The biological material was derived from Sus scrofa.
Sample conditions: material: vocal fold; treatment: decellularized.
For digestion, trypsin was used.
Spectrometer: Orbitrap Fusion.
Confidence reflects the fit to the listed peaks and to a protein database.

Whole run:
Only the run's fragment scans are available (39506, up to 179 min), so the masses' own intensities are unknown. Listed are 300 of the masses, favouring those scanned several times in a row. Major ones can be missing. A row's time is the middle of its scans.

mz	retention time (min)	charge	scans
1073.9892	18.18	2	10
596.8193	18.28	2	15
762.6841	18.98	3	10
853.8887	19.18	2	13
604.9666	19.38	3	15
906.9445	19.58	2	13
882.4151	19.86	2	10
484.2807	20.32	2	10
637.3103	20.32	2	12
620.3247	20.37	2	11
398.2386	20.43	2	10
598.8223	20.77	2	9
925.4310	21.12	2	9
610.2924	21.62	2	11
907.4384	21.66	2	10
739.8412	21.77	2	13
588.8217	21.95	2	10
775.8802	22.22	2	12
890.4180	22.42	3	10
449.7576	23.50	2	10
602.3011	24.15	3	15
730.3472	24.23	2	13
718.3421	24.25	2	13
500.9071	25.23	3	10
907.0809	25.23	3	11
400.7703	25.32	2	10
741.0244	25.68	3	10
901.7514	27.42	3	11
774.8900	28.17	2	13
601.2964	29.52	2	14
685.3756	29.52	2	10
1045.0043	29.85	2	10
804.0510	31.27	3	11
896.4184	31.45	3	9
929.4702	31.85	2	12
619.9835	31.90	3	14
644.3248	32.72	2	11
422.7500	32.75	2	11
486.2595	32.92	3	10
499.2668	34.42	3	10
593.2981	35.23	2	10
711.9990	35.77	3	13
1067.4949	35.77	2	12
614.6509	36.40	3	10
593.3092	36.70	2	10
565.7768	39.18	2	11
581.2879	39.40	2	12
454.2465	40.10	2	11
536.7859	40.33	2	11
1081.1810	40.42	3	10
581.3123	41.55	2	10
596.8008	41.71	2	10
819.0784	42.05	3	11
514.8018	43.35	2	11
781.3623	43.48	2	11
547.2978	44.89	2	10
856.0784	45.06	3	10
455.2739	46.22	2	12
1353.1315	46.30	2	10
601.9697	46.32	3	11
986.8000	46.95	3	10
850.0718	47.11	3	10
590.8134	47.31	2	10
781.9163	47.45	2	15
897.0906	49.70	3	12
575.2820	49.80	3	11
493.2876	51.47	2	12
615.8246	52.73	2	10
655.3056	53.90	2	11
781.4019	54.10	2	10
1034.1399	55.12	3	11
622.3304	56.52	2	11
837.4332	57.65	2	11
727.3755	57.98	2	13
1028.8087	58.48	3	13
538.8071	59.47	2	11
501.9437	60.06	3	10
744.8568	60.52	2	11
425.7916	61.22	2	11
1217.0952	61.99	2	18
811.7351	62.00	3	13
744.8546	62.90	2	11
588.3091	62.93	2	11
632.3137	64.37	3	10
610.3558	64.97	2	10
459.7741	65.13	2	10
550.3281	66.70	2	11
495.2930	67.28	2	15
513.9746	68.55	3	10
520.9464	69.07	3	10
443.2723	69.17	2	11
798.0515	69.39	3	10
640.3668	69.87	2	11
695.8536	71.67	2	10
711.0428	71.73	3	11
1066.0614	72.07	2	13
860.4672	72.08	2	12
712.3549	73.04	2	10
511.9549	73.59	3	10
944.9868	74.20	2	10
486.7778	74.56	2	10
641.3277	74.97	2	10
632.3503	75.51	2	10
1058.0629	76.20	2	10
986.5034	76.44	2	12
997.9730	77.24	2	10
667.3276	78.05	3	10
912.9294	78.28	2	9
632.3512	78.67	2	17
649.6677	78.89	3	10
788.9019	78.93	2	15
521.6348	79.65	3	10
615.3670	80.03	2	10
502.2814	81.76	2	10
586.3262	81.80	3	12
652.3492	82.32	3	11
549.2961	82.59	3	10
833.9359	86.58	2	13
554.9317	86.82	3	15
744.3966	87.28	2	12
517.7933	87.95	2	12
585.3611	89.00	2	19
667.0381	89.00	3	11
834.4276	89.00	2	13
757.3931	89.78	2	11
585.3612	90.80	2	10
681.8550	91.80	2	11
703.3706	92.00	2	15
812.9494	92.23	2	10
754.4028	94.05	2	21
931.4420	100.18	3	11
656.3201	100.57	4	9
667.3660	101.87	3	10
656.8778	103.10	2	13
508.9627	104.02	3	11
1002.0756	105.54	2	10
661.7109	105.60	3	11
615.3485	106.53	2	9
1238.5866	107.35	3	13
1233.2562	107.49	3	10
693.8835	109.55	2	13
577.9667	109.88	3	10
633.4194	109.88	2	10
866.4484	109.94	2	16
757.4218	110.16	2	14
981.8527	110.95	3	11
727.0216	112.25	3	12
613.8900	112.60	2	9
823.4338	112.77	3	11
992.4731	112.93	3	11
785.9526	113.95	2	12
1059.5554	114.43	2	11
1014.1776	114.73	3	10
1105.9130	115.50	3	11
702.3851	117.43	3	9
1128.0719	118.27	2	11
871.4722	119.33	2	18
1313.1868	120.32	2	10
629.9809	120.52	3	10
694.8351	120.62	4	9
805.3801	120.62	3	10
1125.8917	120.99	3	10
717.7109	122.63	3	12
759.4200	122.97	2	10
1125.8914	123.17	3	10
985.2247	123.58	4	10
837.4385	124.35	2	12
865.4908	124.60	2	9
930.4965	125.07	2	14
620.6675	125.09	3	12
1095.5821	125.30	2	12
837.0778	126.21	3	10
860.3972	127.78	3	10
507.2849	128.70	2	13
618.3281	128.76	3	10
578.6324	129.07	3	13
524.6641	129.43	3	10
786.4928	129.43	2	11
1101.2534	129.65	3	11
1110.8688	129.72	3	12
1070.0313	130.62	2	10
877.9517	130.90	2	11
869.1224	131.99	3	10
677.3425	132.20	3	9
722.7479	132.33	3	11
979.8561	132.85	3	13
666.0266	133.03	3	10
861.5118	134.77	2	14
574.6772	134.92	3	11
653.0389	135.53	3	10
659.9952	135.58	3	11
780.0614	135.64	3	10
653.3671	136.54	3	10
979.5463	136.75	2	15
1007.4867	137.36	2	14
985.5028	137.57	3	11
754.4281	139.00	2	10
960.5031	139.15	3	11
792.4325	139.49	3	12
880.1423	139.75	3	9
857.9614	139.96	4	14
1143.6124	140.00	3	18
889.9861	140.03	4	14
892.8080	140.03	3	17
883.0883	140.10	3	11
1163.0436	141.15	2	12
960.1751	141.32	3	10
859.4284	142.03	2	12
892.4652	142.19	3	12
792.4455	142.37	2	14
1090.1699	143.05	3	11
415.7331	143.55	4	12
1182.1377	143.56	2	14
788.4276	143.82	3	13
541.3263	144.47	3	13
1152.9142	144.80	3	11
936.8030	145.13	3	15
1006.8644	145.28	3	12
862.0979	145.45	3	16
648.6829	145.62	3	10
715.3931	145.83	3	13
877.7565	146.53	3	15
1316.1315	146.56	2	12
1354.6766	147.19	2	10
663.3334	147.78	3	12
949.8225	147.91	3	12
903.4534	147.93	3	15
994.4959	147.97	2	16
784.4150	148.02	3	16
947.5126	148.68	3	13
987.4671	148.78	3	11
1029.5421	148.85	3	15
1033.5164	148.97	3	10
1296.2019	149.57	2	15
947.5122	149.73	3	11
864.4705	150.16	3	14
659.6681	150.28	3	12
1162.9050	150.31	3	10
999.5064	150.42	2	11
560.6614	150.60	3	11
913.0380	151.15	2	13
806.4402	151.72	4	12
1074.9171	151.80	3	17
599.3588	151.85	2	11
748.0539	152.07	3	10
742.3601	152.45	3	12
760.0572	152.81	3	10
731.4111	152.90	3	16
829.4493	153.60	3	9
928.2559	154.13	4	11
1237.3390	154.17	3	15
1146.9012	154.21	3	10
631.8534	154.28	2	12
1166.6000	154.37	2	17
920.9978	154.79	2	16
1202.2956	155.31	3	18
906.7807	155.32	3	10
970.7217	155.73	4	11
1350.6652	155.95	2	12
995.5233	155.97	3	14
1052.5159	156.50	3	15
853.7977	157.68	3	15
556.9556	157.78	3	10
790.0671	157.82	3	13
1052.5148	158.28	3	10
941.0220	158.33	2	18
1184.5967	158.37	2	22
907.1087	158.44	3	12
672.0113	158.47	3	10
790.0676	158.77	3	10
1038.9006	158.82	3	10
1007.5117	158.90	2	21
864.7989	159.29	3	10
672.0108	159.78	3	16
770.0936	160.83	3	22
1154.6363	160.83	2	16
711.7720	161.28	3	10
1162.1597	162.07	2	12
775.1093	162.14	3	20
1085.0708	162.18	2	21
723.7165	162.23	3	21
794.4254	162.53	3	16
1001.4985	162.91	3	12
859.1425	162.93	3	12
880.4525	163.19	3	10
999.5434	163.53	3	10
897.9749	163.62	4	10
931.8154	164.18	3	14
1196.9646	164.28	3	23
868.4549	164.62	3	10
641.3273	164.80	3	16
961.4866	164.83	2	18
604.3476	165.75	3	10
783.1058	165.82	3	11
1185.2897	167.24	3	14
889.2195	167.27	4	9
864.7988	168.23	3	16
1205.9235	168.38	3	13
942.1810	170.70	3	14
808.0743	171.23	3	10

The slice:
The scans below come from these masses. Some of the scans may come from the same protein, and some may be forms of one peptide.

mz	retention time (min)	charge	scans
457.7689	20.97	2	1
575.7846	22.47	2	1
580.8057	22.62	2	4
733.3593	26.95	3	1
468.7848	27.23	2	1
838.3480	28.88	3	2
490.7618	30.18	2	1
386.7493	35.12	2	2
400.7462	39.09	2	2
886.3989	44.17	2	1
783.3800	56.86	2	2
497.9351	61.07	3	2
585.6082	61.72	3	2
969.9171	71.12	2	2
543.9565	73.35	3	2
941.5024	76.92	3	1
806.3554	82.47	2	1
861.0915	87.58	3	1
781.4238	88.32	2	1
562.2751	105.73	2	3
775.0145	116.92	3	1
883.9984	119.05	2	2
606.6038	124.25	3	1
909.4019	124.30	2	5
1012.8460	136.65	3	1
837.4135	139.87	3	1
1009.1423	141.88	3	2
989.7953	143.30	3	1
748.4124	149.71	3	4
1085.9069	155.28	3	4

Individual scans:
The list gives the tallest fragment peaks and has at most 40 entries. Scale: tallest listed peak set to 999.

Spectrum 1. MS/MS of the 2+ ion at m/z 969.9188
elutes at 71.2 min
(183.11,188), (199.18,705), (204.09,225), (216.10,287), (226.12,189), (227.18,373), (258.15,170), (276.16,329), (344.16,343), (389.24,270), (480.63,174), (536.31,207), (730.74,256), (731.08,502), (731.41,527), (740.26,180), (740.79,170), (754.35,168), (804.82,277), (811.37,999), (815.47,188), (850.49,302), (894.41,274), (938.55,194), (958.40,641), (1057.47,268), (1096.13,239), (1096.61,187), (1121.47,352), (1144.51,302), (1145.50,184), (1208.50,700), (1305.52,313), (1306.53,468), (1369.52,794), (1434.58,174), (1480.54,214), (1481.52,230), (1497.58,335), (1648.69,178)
Interpretation: LLSQQC(+58.01)SYM(+15.99)GGC(+58.01)FLEK
Confidence: secure
Other candidates: none found
Ion assignments: a2 at 199.18; SQ internal at 216.10; b2 at 227.18; y2-H2O at 258.15; y2 at 276.16; SQQ internal at 344.16; y3 at 389.24; y4 at 536.31; y6 at 754.35; y7 at 811.37; y8 at 958.40; y9-CH4SO at 1057.47; y9 at 1121.47; y10 at 1208.50; y11-CH4SO at 1305.52; y11-CH4SO isotope at 1306.53; y11 at 1369.52; y12-NH3 at 1480.54; y12 at 1497.58

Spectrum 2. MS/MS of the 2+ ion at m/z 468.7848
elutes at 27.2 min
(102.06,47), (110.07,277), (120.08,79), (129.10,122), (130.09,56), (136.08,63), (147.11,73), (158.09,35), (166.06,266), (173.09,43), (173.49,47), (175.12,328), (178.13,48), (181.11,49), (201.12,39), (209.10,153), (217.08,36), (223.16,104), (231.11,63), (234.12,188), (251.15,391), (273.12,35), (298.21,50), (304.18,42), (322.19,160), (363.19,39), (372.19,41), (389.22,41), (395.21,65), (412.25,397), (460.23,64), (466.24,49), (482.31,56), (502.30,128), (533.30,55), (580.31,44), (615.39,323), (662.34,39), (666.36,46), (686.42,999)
Interpretation: IHALLVDR
Confidence: secure
Other candidates: none found
Ion assignments: immonium H at 110.07; y1-NH3 at 158.09; y1 at 175.12; HA-CO internal at 181.11; HA internal at 209.10; a2 at 223.16; b2 at 251.15; y2-NH3 at 273.12; ALL internal at 298.21; b3-H2O at 304.18; b3 at 322.19; y3-NH3 at 372.19; y3 at 389.22; y7++ at 412.25; y4 at 502.30; y5 at 615.39; y6 at 686.42

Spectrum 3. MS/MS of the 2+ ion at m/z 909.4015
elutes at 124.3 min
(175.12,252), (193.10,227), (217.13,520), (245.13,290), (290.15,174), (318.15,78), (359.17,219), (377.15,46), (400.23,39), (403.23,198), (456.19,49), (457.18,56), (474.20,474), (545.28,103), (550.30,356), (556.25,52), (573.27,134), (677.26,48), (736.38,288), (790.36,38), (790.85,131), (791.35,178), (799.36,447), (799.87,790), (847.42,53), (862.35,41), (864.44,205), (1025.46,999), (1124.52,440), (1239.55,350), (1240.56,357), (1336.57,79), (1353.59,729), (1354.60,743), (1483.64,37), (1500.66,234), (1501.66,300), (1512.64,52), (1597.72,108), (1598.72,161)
Interpretation: GYPFNDVC(+58.01)QWFIDR
Confidence: secure
Other candidates: none found
Ion assignments: y1 at 175.12; a2 at 193.10; PF-CO internal at 217.13; PF internal at 245.13; y2 at 290.15; b3 at 318.15; PFN internal at 359.17; FND internal at 377.15; y3 at 403.23; PFND internal at 474.20; y4 at 550.30; PFNDV internal at 573.27; b6-NH3 at 677.26; y5 at 736.38; y12-H2O++ at 790.36; y12-NH3++ at 790.85; y12-NH3++ isotope at 791.35; y12++ at 799.36; y12++ isotope at 799.87; y6-NH3 at 847.42; y6 at 864.44; y7 at 1025.46; y8 at 1124.52; y9 at 1239.55; y9 isotope at 1240.56; y10-NH3 at 1336.57; y10 at 1353.59; y10 isotope at 1354.60; y11-NH3 at 1483.64; y11 at 1500.66; y11 isotope at 1501.66; y12 at 1597.72; y12 isotope at 1598.72

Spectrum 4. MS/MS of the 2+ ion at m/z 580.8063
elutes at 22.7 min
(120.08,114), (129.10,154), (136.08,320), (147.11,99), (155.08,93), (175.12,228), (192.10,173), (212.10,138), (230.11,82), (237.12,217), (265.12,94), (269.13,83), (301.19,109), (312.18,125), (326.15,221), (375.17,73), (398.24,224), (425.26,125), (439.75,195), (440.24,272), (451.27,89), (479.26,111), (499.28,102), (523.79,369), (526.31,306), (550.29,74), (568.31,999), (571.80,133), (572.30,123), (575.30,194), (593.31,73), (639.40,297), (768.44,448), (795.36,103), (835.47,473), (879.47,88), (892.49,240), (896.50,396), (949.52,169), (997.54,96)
Interpretation: YTQELTLHR
Confidence: secure
Other candidates: none found
Ion assignments: immonium Y at 136.08; y1 at 175.12; TQ-H2O internal at 212.10; TQ internal at 230.11; a2 at 237.12; b2 at 265.12; y2 at 312.18; b3-H2O at 375.17; y3 at 425.26; y7-H2O++ at 439.75; y7-NH3++ at 440.24; y8++ at 499.28; y4 at 526.31; p-H2O++ at 571.80; p-NH3++ at 572.30; y5 at 639.40; y6 at 768.44; y7-NH3 at 879.47; y7 at 896.50; y8 at 997.54

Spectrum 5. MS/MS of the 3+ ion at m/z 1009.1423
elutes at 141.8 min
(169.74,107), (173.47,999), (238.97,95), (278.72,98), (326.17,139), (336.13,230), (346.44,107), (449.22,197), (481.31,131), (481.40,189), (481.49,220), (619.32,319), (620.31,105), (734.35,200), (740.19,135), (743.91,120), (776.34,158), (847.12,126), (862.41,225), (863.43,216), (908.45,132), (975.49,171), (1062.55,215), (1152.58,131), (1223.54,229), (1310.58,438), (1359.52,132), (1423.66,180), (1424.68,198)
Interpretation: AESYPEVSIDQVGQVLSC(+58.01)SLQDGLIC(+58.01)R
Confidence: probable
Other candidates: none found
Ion assignments: PEV internal at 326.17; y2 at 336.13; y3 at 449.22; y5 at 619.32; y6 at 734.35; b7 at 776.34; y7 at 862.41; y8 at 975.49; y10 at 1223.54; y11 at 1310.58; y12 at 1423.66

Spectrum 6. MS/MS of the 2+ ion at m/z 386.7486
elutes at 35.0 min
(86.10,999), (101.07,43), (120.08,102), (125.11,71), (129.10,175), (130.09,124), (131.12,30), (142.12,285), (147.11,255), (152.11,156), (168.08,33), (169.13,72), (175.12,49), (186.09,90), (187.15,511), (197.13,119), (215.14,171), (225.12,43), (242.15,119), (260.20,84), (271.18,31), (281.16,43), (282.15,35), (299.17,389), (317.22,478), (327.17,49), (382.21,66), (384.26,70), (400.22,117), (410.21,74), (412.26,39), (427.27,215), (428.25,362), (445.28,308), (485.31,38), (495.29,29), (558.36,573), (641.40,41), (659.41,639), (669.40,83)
Interpretation: LTIQGLK
Confidence: secure
Other candidates: none found
Ion assignments: immonium L/I at 86.10; immonium Q at 101.07; y1-H2O at 129.10; y1-NH3 at 130.09; y1 at 147.11; QG internal at 186.09; a2 at 187.15; b2-H2O at 197.13; b2 at 215.14; IQ internal at 242.15; y2 at 260.20; IQG internal at 299.17; y3 at 317.22; TIQG internal at 400.22; IQGL internal at 412.26; y4-H2O at 427.27; y4-NH3 at 428.25; y4 at 445.28; b5-H2O at 495.29; y5 at 558.36; y6-H2O at 641.40; y6 at 659.41

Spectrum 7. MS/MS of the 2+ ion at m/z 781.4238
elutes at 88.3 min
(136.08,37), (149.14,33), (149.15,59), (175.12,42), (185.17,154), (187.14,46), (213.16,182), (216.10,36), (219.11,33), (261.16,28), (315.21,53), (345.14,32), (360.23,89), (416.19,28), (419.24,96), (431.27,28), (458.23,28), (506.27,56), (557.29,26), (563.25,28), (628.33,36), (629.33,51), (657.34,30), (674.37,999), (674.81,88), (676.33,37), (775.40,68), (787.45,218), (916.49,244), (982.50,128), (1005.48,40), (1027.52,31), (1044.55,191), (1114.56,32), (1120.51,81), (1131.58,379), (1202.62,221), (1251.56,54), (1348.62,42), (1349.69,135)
Interpretation: VLFASQEIPASPFR
Confidence: secure
Other candidates: none found
Ion assignments: y1 at 175.12; a2 at 185.17; b2 at 213.16; SQ internal at 216.10; FA internal at 219.11; LF internal at 261.16; SQE internal at 345.14; b3 at 360.23; y3 at 419.24; b4 at 431.27; SQEI internal at 458.23; y4 at 506.27; y10-H2O++ at 557.29; b6-NH3 at 629.33; y6-NH3 at 657.34; y6 at 674.37; b7 at 775.40; y7 at 787.45; y8 at 916.49; y9-NH3 at 1027.52; y9 at 1044.55; y10-NH3 at 1114.56; y10 at 1131.58; y11 at 1202.62; y12 at 1349.69

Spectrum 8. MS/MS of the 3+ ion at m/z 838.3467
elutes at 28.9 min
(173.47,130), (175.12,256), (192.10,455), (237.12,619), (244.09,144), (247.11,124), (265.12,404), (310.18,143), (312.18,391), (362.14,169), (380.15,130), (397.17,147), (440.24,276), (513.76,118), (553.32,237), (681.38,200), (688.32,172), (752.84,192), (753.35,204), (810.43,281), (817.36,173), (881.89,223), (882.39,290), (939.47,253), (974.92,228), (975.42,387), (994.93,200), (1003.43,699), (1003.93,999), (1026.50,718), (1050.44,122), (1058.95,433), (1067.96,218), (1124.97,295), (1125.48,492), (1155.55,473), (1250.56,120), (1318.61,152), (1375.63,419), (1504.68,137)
Interpretation: YTDQGGEEEEGYESEEQLQHR
Confidence: secure
Other candidates: none found
Ion assignments: y1 at 175.12; a2 at 237.12; DQ internal at 244.09; b2-H2O at 247.11; b2 at 265.12; y2 at 312.18; b3-H2O at 362.14; b3 at 380.15; y3 at 440.24; y8++ at 513.76; y4 at 553.32; y5 at 681.38; y11++ at 688.32; y12++ at 752.84; y12++ isotope at 753.35; y6 at 810.43; y13++ at 817.36; y14++ at 881.89; y14++ isotope at 882.39; y7 at 939.47; y16++ at 974.92; y16++ isotope at 975.42; y17++ at 1003.43; y17++ isotope at 1003.93; y8 at 1026.50; y18-NH3++ at 1058.95; y19++ at 1124.97; y19++ isotope at 1125.48; y9 at 1155.55; y10 at 1318.61; y11 at 1375.63; y12 at 1504.68

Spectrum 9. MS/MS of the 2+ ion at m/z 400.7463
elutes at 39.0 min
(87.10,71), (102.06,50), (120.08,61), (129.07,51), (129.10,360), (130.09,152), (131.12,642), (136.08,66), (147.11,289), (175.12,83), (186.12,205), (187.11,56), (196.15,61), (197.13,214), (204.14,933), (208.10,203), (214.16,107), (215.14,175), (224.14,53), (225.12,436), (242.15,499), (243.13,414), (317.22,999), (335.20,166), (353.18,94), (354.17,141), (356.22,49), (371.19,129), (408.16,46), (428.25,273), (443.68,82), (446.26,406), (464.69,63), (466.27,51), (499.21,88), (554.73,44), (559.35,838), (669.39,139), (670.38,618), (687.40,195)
Interpretation: LQIEIGK
Confidence: probable
Other candidates: none found
Ion assignments: immonium E at 102.06; y1-H2O at 129.10; y1-NH3 at 130.09; y1 at 147.11; y2-H2O at 186.12; y2-NH3 at 187.11; y2 at 204.14; a2 at 214.16; IE-CO internal at 215.14; b2-H2O at 224.14; b2-NH3 at 225.12; b2 at 242.15; IE internal at 243.13; y3 at 317.22; y6-H2O++ at 335.20; QIE-H2O internal at 353.18; IEI internal at 356.22; QIE internal at 371.19; y4-H2O at 428.25; y4 at 446.26; b4-H2O at 466.27; y5 at 559.35; y6-H2O at 669.39; y6-NH3 at 670.38; y6 at 687.40

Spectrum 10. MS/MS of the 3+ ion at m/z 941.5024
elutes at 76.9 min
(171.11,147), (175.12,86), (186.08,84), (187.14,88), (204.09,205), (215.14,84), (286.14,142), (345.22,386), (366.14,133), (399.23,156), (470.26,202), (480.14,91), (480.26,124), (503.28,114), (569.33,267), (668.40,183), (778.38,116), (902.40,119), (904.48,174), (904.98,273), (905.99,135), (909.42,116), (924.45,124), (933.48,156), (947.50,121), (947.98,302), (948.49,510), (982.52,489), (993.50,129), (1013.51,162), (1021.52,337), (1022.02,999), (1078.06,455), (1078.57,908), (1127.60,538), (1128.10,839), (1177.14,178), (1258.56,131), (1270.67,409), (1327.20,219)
Interpretation: AVLGEVVLFSGTRPASQQPGPEVSAPTK
Confidence: probable
Other candidates: none found
Ion assignments: b2 at 171.11; GEV internal at 286.14; y3 at 345.22; y4-NH3 at 399.23; b5 at 470.26; y5 at 503.28; b6 at 569.33; b7 at 668.40; y18++ at 904.48; y18++ isotope at 904.98; y19++ at 947.98; y19++ isotope at 948.49; y10 at 982.52; y20++ at 1021.52; y21++ at 1078.06; y21++ isotope at 1078.57; y22++ at 1127.60; y22++ isotope at 1128.10; y23++ at 1177.14

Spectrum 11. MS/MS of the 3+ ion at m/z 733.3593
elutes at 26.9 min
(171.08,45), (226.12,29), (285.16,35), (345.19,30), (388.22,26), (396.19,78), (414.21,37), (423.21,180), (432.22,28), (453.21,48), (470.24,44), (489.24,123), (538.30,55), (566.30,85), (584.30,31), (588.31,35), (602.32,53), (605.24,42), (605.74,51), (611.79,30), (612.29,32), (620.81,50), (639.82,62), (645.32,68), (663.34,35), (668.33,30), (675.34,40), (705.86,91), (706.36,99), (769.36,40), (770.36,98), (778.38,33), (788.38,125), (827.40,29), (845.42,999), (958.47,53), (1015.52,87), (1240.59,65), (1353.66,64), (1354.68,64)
Interpretation: no confident match

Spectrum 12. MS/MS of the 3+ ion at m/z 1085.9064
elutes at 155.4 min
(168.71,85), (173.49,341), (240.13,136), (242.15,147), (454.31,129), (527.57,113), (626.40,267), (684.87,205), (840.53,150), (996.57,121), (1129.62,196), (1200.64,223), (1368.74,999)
Interpretation: AAVLVQQWVSYADTELIPAAC(+58.01)GATLPALGLR
Confidence: uncertain
Other candidates: none found
Ion assignments: PAA internal at 240.13; b3 at 242.15; b5 at 454.31; y6 at 626.40; y14++ at 684.87; y8 at 840.53; y11 at 1129.62; y12 at 1200.64; y14 at 1368.74

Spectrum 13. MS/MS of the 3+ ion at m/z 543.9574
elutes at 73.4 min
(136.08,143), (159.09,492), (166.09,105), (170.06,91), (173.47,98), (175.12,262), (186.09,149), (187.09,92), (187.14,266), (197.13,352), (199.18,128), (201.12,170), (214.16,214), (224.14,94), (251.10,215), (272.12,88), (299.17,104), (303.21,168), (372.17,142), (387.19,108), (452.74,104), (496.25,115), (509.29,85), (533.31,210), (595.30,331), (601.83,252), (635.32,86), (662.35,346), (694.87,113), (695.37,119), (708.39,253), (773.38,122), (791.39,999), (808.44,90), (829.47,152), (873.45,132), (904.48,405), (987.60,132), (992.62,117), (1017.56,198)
Interpretation: QLWGQLIEETEKR
Confidence: secure
Other candidates: none found
Ion assignments: immonium W at 159.09; y1 at 175.12; GQ internal at 186.09; a2 at 214.16; b2-H2O at 224.14; GQL internal at 299.17; y2 at 303.21; WGQ internal at 372.17; y6-H2O++ at 387.19; y7++ at 452.74; y8++ at 509.29; y4 at 533.31; b5-H2O at 595.30; y10++ at 601.83; y5 at 662.35; y11++ at 694.87; y11++ isotope at 695.37; b6-H2O at 708.39; y6-H2O at 773.38; y6 at 791.39; y7 at 904.48; y8 at 1017.56

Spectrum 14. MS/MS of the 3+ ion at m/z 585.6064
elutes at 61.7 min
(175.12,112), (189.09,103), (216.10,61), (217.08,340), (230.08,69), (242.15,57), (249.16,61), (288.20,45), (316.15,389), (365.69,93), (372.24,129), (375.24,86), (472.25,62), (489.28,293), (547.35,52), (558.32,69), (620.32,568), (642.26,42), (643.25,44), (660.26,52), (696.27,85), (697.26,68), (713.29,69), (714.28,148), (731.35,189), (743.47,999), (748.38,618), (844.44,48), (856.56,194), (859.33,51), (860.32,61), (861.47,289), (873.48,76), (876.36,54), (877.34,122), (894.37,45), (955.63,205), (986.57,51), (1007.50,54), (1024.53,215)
Interpretation: DNSQNTAYLQMNSLR
Confidence: secure
Other candidates: none found
Ion assignments: y1 at 175.12; SQ internal at 216.10; b2 at 230.08; LQ internal at 242.15; y2 at 288.20; y6-H2O++ at 365.69; y3 at 375.24; y4-NH3 at 472.25; y4 at 489.28; y5 at 620.32; b6-H2O at 642.26; b6 at 660.26; b7-H2O at 713.29; b7-NH3 at 714.28; y6-NH3 at 731.35; y6 at 748.38; y7-NH3 at 844.44; y7 at 861.47; b8-H2O at 876.36; b8-NH3 at 877.34; b8 at 894.37; y8-NH3 at 1007.50; y8 at 1024.53
Probably co-isolated: SEVIPVTISVK/2 at m/z 586.35, with b2 at 217.08; b3 at 316.15; y5 at 547.35; y7 at 743.47; y8 at 856.56; y9 at 955.63

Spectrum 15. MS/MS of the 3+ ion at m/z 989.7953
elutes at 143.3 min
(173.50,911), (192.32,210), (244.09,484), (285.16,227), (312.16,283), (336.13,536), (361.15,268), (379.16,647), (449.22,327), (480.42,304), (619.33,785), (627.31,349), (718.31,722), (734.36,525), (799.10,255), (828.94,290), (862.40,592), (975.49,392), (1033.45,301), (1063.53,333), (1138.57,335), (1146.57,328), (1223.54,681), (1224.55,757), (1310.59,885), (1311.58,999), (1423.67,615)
Interpretation: ADGYPDVSIDQVGQVLSC(+58.01)SLQDGLIC(+58.01)R
Confidence: probable
Other candidates: none found
Ion assignments: b3 at 244.09; QVG internal at 285.16; PDV internal at 312.16; y2 at 336.13; y3 at 449.22; y5 at 619.33; b7 at 718.31; y6 at 734.36; y7 at 862.40; y8 at 975.49; b10 at 1033.45; y10 at 1223.54; y10 isotope at 1224.55; y11 at 1310.59; y11 isotope at 1311.58; y12 at 1423.67

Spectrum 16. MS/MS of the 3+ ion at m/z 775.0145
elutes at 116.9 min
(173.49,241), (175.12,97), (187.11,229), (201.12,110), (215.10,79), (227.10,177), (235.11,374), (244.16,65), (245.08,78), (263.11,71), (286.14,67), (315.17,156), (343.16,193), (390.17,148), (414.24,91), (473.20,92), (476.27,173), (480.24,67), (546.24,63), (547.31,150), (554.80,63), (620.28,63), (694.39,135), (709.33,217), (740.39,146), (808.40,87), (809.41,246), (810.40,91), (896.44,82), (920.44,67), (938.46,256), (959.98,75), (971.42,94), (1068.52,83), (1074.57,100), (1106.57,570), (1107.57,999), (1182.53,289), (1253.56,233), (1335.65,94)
Interpretation: DFPEYTFAVADEEDFATEVK
Confidence: probable
Other candidates: none found
Ion assignments: a2 at 235.11; b2 at 263.11; VAD internal at 286.14; PEY internal at 390.17; y4 at 476.27; y5 at 547.31; y6 at 694.39; PEYTFA internal at 709.33; y7 at 809.41; y8-H2O at 920.44; y8 at 938.46; b8 at 971.42; y10 at 1182.53; y11 at 1253.56

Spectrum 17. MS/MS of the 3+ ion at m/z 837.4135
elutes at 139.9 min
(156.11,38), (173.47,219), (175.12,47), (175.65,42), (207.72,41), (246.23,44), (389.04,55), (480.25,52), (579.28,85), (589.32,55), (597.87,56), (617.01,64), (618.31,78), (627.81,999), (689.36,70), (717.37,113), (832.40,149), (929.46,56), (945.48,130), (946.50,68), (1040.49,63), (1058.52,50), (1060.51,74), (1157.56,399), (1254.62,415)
Interpretation: VTLTC(+58.01)LVTGFYPPDIDVEWQR
Confidence: favoured
Other candidates: LSVTC(+58.01)LITGFYPPDIDVEWQR, outside chance
Another sequence also explains some of the peaks.
Ion assignments for the first candidate: y1 at 175.12; y9++ at 579.28; y4 at 618.31; y10++ at 627.81; b6 at 689.36; y5 at 717.37; y6 at 832.40; y7 at 945.48; b9 at 946.50; y8 at 1060.51; y9 at 1157.56; y10 at 1254.62

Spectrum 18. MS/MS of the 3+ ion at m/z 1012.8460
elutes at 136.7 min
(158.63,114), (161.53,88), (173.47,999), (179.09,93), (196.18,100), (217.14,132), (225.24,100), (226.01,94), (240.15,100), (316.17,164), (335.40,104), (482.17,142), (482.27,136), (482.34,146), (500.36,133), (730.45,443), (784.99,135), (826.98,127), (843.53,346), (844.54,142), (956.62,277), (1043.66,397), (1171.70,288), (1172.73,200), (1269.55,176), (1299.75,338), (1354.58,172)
Interpretation: MIALYDNEEVGSESAQGAQSLLTELVLR
Confidence: probable
Other candidates: none found
Ion assignments: a2 at 217.14; b3 at 316.17; y4 at 500.36; y6 at 730.45; y7 at 843.53; y8 at 956.62; y9 at 1043.66; y10 at 1171.70; y12 at 1299.75

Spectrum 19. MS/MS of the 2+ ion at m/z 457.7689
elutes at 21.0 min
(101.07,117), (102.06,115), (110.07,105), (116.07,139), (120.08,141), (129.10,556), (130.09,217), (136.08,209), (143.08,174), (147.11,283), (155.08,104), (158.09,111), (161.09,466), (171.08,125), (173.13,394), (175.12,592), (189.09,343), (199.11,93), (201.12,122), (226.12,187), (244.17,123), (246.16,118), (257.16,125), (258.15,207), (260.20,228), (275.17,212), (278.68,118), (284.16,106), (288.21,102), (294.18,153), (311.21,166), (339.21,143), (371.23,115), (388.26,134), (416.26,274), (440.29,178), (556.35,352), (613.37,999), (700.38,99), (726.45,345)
Interpretation: TSIGPAIQK
Confidence: secure
Other candidates: none found
Ion assignments: immonium Q at 101.07; y1-H2O at 129.10; y1-NH3 at 130.09; y1 at 147.11; GP internal at 155.08; a2 at 161.09; b2-H2O at 171.08; SI-CO internal at 173.13; b2 at 189.09; SI internal at 201.12; GPA internal at 226.12; y2-H2O at 257.16; y2-NH3 at 258.15; y2 at 275.17; y5++ at 278.68; b3-H2O at 284.16; IGPA internal at 339.21; y3-NH3 at 371.23; y3 at 388.26; y5 at 556.35; y6 at 613.37; y7 at 726.45

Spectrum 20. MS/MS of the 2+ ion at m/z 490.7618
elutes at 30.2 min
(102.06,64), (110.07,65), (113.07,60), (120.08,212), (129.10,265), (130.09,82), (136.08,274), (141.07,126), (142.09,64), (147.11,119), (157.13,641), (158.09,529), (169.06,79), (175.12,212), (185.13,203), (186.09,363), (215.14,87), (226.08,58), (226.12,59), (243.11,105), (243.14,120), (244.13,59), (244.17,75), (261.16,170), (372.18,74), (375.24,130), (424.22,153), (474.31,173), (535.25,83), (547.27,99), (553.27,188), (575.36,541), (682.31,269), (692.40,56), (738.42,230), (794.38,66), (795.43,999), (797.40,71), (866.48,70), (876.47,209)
Interpretation: NAGYTVSLR
Confidence: secure
Other candidates: none found
Ion assignments: immonium Y at 136.08; a2 at 158.09; b2-NH3 at 169.06; y1 at 175.12; b2 at 186.09; b3-NH3 at 226.08; b3 at 243.11; y3 at 375.24; y4 at 474.31; y5 at 575.36; y6 at 738.42; y8 at 866.48

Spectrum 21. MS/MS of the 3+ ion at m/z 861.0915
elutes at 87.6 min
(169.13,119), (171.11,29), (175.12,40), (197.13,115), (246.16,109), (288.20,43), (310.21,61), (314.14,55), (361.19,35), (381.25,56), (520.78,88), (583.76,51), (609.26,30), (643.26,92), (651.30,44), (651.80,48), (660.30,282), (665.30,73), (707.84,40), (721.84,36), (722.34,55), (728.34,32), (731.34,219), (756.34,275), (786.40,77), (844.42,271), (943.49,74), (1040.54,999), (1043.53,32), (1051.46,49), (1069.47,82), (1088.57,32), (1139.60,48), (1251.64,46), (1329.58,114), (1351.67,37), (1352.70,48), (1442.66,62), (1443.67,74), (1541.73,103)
Interpretation: FNDEHIPESPYLVPVIAPSDDAR
Confidence: secure
Other candidates: none found
Ion assignments: VP-CO internal at 169.13; y1 at 175.12; VP internal at 197.13; y2 at 246.16; LVP internal at 310.21; PES internal at 314.14; y3 at 361.19; PVIA internal at 381.25; y10++ at 520.78; b10++ at 583.76; b5 at 643.26; y6 at 660.30; b11++ at 665.30; b12++ at 721.84; b12++ isotope at 722.34; a6 at 728.34; y7 at 731.34; b6 at 756.34; y8 at 844.42; y9 at 943.49; y10 at 1040.54; b9-H2O at 1051.46; b9 at 1069.47; y11 at 1139.60; b11 at 1329.58; b12 at 1442.66; b12 isotope at 1443.67; b13 at 1541.73

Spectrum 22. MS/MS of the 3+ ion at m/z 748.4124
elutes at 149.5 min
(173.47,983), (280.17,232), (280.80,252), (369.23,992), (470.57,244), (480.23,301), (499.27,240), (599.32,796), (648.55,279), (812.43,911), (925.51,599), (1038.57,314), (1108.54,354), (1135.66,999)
Interpretation: VYGALFWSLAPLINVTEPPR
Confidence: probable
Other candidates: none found
Ion assignments: y3 at 369.23; y5 at 599.32; y7 at 812.43; y8 at 925.51; y10 at 1135.66

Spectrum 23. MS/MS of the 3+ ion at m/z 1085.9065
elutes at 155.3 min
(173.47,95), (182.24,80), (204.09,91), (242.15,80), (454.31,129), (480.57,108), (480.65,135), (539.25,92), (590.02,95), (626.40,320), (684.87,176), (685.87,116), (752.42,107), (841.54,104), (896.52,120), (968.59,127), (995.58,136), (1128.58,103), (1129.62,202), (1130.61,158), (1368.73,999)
Interpretation: AAVLVQQWVSYADTELIPAAC(+58.01)GATLPALGLR
Confidence: uncertain
Other candidates: none found
Ion assignments: b3 at 242.15; b5 at 454.31; y6 at 626.40; y14++ at 684.87; b8 at 896.52; y10 at 968.59; b9 at 995.58; y11 at 1129.62; y14 at 1368.73

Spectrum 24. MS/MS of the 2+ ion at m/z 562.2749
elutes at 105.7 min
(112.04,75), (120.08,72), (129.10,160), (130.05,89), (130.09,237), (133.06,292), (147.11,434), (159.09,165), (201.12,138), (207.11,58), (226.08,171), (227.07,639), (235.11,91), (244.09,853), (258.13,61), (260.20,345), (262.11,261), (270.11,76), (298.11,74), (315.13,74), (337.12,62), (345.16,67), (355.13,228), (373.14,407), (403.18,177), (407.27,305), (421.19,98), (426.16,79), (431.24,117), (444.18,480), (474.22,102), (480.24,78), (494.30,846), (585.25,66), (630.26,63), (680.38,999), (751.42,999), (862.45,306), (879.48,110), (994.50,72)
Interpretation: (+42.01)-SDQAWSFLK
Confidence: secure
Other candidates: none found
Ion assignments: immonium F at 120.08; y1-H2O at 129.10; b1 at 130.05; y1-NH3 at 130.09; y1 at 147.11; immonium W at 159.09; SF-CO internal at 207.11; b2-H2O at 227.07; SF internal at 235.11; DQ internal at 244.09; AW internal at 258.13; y2 at 260.20; DQA internal at 315.13; AWS internal at 345.16; b3-H2O at 355.13; b3 at 373.14; WSF-H2O internal at 403.18; y3 at 407.27; WSF internal at 421.19; b4-H2O at 426.16; y7-H2O++ at 431.24; b4 at 444.18; y4 at 494.30; b5 at 630.26; y5 at 680.38; y6 at 751.42; y7-NH3 at 862.45; y7 at 879.48; y8 at 994.50

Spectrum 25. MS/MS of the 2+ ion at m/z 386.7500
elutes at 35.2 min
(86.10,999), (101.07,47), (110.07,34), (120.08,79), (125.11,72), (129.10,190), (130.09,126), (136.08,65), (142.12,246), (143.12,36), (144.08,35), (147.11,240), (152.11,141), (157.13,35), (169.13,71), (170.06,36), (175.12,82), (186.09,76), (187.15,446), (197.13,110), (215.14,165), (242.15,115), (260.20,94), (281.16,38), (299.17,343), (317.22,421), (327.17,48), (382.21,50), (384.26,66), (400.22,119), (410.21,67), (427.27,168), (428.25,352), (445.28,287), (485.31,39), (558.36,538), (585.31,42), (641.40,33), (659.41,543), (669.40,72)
Same precursor as scan 6 and at about the same time. The peaks in common include that scan's b2, y1, y2, y3, y4, y5 and y6.
Interpretation: LTIQGLK
Confidence: secure
Other candidates: none found
Ion assignments: immonium L/I at 86.10; immonium Q at 101.07; y1-H2O at 129.10; y1-NH3 at 130.09; y1 at 147.11; QG internal at 186.09; a2 at 187.15; b2-H2O at 197.13; b2 at 215.14; IQ internal at 242.15; y2 at 260.20; IQG internal at 299.17; y3 at 317.22; TIQG internal at 400.22; y4-H2O at 427.27; y4-NH3 at 428.25; y4 at 445.28; y5 at 558.36; y6-H2O at 641.40; y6 at 659.41

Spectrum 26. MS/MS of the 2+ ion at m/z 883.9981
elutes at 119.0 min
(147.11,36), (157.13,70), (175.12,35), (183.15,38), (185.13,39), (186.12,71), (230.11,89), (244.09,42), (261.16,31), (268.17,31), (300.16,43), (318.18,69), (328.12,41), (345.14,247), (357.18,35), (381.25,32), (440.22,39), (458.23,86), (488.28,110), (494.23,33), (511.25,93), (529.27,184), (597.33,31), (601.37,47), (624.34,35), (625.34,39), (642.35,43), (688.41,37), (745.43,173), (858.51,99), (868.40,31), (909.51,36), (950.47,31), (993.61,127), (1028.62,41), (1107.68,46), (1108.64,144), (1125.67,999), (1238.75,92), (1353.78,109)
Interpretation: AITQDLPGLLGSLGLGKN
Confidence: secure
Other candidates: none found
Ion assignments: a2 at 157.13; b2 at 185.13; GK internal at 186.12; TQ internal at 230.11; QD internal at 244.09; y2 at 261.16; b3-H2O at 268.17; y3 at 318.18; TQD internal at 345.14; QDL internal at 357.18; LPGL internal at 381.25; ITQD internal at 458.23; y5 at 488.28; b5-H2O at 511.25; b5 at 529.27; y6 at 601.37; b6-H2O at 624.34; b6 at 642.35; y7 at 688.41; y8 at 745.43; y9 at 858.51; b9 at 909.51; y11 at 1028.62; y12-NH3 at 1108.64; y12 at 1125.67; y13 at 1238.75; y14 at 1353.78

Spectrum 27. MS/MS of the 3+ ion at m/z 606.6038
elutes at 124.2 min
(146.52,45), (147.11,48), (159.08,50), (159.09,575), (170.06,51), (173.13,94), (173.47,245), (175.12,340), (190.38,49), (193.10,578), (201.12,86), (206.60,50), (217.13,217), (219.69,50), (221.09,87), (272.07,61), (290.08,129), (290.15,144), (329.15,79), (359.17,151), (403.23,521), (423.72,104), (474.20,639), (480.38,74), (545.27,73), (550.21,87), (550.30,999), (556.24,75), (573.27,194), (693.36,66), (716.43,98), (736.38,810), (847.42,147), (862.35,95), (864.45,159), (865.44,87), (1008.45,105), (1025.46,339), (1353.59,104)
Same neutral mass as scan 3, in a different charge state and at about the same time. Shared peaks include scan 3's y1, y2, y3, y4, y5, y6, y7 and y10.
Interpretation: GYPFNDVC(+58.01)QWFIDR
Confidence: secure
Other candidates: none found
Ion assignments: immonium W at 159.09; y1 at 175.12; a2 at 193.10; b2 at 221.09; C(+58.01)Q internal at 290.08; y2 at 290.15; NDV internal at 329.15; PFN internal at 359.17; y3 at 403.23; y6-H2O++ at 423.72; PFND internal at 474.20; y4 at 550.30; PFNDV internal at 573.27; y5 at 736.38; y6-NH3 at 847.42; y6 at 864.45; y7 at 1025.46; y10 at 1353.59

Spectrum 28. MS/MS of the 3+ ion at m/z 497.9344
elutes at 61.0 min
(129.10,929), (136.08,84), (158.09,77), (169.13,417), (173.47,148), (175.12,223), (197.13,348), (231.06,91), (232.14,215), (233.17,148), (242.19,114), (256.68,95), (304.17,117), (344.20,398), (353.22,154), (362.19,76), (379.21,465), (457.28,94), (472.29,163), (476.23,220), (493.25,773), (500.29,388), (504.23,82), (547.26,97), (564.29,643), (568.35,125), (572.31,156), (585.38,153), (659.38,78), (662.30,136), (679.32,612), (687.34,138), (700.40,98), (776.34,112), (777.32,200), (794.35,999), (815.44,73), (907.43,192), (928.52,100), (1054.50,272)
Interpretation: IKPVFIDDANFGR
Confidence: probable
Other candidates: none found
Ion assignments: y1-NH3 at 158.09; PV-CO internal at 169.13; y1 at 175.12; PV internal at 197.13; DD internal at 231.06; y2 at 232.14; b2 at 242.19; PVF internal at 344.20; y3-NH3 at 362.19; y3 at 379.21; PVFI internal at 457.28; KPVF internal at 472.29; y4-NH3 at 476.23; y4 at 493.25; y5-NH3 at 547.26; y5 at 564.29; b5-NH3 at 568.35; PVFID internal at 572.31; b5 at 585.38; y6-NH3 at 662.30; y6 at 679.32; PVFIDD internal at 687.34; y7-H2O at 776.34; y7-NH3 at 777.32; y7 at 794.35; y8 at 907.43; b8 at 928.52; y9 at 1054.50

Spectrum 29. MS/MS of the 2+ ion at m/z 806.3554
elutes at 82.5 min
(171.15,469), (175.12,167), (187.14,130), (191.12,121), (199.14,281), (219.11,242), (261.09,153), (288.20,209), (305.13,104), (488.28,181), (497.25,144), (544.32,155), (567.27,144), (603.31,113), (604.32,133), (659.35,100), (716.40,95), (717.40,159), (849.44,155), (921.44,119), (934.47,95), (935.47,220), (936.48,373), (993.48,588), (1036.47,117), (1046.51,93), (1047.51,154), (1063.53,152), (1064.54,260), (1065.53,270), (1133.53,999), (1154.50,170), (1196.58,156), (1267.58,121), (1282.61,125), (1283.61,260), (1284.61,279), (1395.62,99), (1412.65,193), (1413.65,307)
Interpretation: FAMEPDDFDANALR
Confidence: secure
Other candidates: none found
Ion assignments: y1 at 175.12; a2 at 191.12; b2 at 219.11; y2 at 288.20; y5 at 544.32; y10++ at 567.27; y6 at 659.35; y8 at 921.44; y9 at 1036.47; y10 at 1133.53

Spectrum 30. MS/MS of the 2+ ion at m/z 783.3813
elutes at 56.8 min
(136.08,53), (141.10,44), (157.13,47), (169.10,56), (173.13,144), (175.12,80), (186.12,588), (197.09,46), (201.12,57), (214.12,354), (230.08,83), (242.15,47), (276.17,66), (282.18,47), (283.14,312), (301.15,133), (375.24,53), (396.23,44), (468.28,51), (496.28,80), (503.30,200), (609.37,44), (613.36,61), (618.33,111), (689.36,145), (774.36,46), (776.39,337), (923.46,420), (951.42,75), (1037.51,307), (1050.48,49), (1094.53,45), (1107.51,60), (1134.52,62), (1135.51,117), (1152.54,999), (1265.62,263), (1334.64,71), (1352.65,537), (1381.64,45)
Interpretation: NVSLN(+0.98)NFSADQVTR
Confidence: secure
Other candidates: none found
Ion assignments: SL-CO internal at 173.13; y1 at 175.12; a2 at 186.12; b2-NH3 at 197.09; SL internal at 201.12; b2 at 214.12; N(+0.98)N internal at 230.08; y2 at 276.17; b3-H2O at 283.14; b3 at 301.15; y3 at 375.24; b4-H2O at 396.23; y4 at 503.30; y5 at 618.33; y6 at 689.36; y7 at 776.39; y8 at 923.46; y9 at 1037.51; y10-H2O at 1134.52; y10-NH3 at 1135.51; y10 at 1152.54; y11 at 1265.62; y12-H2O at 1334.64; y12 at 1352.65

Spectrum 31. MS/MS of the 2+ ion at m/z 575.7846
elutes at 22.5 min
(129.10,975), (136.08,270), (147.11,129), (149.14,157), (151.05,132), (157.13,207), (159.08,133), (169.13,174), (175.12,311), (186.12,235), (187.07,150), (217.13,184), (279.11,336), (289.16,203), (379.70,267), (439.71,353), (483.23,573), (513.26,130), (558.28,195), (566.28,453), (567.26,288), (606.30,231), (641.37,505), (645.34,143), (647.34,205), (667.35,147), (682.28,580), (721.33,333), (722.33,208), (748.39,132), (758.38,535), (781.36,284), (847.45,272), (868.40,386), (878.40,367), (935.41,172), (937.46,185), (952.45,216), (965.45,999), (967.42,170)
Interpretation: GKPFDYNGPR
Confidence: secure
Other candidates: none found
Ion assignments: immonium Y at 136.08; y1 at 175.12; b2 at 186.12; y8++ at 483.23; y5 at 606.30; y6 at 721.33; y7 at 868.40; y8 at 965.45
Probably co-isolated: GESPVDYDGGR/2 at m/z 576.25, with b2 at 187.07; y3 at 289.16; y5 at 567.26; y6 at 682.28; y7 at 781.36; y8 at 878.40

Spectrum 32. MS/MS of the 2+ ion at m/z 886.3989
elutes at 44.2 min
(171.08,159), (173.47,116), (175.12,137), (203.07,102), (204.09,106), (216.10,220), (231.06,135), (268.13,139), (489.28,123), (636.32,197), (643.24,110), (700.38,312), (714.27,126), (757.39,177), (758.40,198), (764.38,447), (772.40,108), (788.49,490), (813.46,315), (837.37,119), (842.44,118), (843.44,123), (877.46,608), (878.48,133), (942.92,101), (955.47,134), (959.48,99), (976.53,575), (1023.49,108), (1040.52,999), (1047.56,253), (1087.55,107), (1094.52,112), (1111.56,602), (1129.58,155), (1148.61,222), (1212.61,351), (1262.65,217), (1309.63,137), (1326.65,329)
Interpretation: DDSQNTAYLQM(+15.99)NSLR
Confidence: secure
Other candidates: none found
Ion assignments: y1 at 175.12; a2 at 203.07; SQ internal at 216.10; b2 at 231.06; y4 at 489.28; y5 at 636.32; b6-H2O at 643.24; y6-CH4SO at 700.38; b7-H2O at 714.27; y6 at 764.38; y7-CH4SO at 813.46; y7 at 877.46; y8-CH4SO at 976.53; y8-NH3 at 1023.49; y8 at 1040.52; y9-CH4SO at 1047.56; y9 at 1111.56; y10-CH4SO at 1148.61; y10 at 1212.61; y11-CH4SO at 1262.65; y11-NH3 at 1309.63; y11 at 1326.65

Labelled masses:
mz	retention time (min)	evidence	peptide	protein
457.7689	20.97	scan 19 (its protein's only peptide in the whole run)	TSIGPAIQK	5-demethoxyubiquinone hydroxylase, mitochondrial isoform 1 (A0A480KBF1) (rests on one peptide)
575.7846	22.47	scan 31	GKPFDYNGPR	Protein disulfide-isomerase (A0A8D0U721)
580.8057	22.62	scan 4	YTQELTLHR	Integrin alpha-6 (A0A8D0U0F9)
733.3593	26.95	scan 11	unknown	-
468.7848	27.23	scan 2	IHALLVDR	SRL
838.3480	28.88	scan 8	YTDQGGEEEEGYESEEQLQHR	Ubiquinone biosynthesis protein (A0A8D1WYD6)
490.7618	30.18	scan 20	NAGYTVSLR	Synaptojanin-2-binding protein (A0A480N646)
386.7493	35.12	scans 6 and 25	LTIQGLK	ACO2
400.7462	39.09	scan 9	LQIEIGK	-
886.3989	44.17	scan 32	DDSQNTAYLQM(+15.99)NSLR	IGHG (or a close relative)
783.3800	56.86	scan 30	NVSLN(+0.98)NFSADQVTR	NADH dehydrogenase [ubiquinone] 1 alpha subcomplex subunit 2 (A0A4X1SGR8)
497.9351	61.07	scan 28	IKPVFIDDANFGR	Voltage-dependent calcium channel subunit alpha-2/delta-1 isoform X4 (A0A480T791)
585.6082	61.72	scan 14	DNSQNTAYLQMNSLR	IGHG
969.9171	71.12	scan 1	LLSQQC(+58.01)SYM(+15.99)GGC(+58.01)FLEK	SRL
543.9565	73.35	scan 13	QLWGQLIEETEKR	Spectrin beta chain (A0A480YNX2)
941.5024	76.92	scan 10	AVLGEVVLFSGTRPASQQPGPEVSAPTK	valine--tRNA ligase (A0A8D1LAQ7)
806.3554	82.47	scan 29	FAMEPDDFDANALR	Protein disulfide-isomerase (A0A8D0U721)
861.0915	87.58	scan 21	FNDEHIPESPYLVPVIAPSDDAR	Filamin-B isoform 2 (A0A480YXA1)
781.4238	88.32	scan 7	VLFASQEIPASPFR	Filamin-B isoform 2 (A0A480YXA1)
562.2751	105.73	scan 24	(+42.01)-SDQAWSFLK	SLC25A4
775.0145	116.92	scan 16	DFPEYTFAVADEEDFATEVK	Protein disulfide-isomerase (A0A8D0U721)
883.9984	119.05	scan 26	AITQDLPGLLGSLGLGKN	SRL
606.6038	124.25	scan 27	GYPFNDVC(+58.01)QWFIDR	SRL
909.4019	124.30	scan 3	GYPFNDVC(+58.01)QWFIDR	SRL
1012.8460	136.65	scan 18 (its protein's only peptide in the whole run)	MIALYDNEEVGSESAQGAQSLLTELVLR	DNPEP (rests on one peptide)
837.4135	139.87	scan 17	VTLTC(+58.01)LVTGFYPPDIDVEWQR (uncertain)	IGHG, if the peptide is right
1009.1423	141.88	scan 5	AESYPEVSIDQVGQVLSC(+58.01)SLQDGLIC(+58.01)R	MUC5B
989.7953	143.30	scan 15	ADGYPDVSIDQVGQVLSC(+58.01)SLQDGLIC(+58.01)R	MUC5B
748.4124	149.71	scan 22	VYGALFWSLAPLINVTEPPR	SRL
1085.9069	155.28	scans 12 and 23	AAVLVQQWVSYADTELIPAAC(+58.01)GATLPALGLR (uncertain)	valine--tRNA ligase (A0A8D1LAQ7), if the peptide is right

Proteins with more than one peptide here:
- Scans 1, 2, 3, 22, 26 and 27: 5 peptides of Sarcalumenin (SRL, F1RK48). These scans cover residues 535-548, 599-618, 673-680, 746-761 and 765-782 of its 804 residues.
- Scans 5 and 15: 2 peptides of Mucin 5B, oligomeric mucus/gel-forming (MUC5B, A0A8W4FBP7). These scans cover residues 2458-2484 and 3308-3334 of its 4385 residues.
- Scans 7 and 21: 2 peptides of Filamin-B isoform 2 (A0A480YXA1). These scans cover residues 853-866 and 2314-2336 of its 2650 residues.
- Scans 14 and 32: 2 peptides of IgG heavy chain (IGHG, L8B0W0). These scans cover residues 92-106 of its 460 residues. 1 of the peptides could also come from a close relative. Scan 17 may belong here too.
- Scans 16, 29 and 31: 3 peptides of Protein disulfide-isomerase (A0A8D0U721). These scans cover residues 307-316, 490-509 and 532-545 of its 691 residues.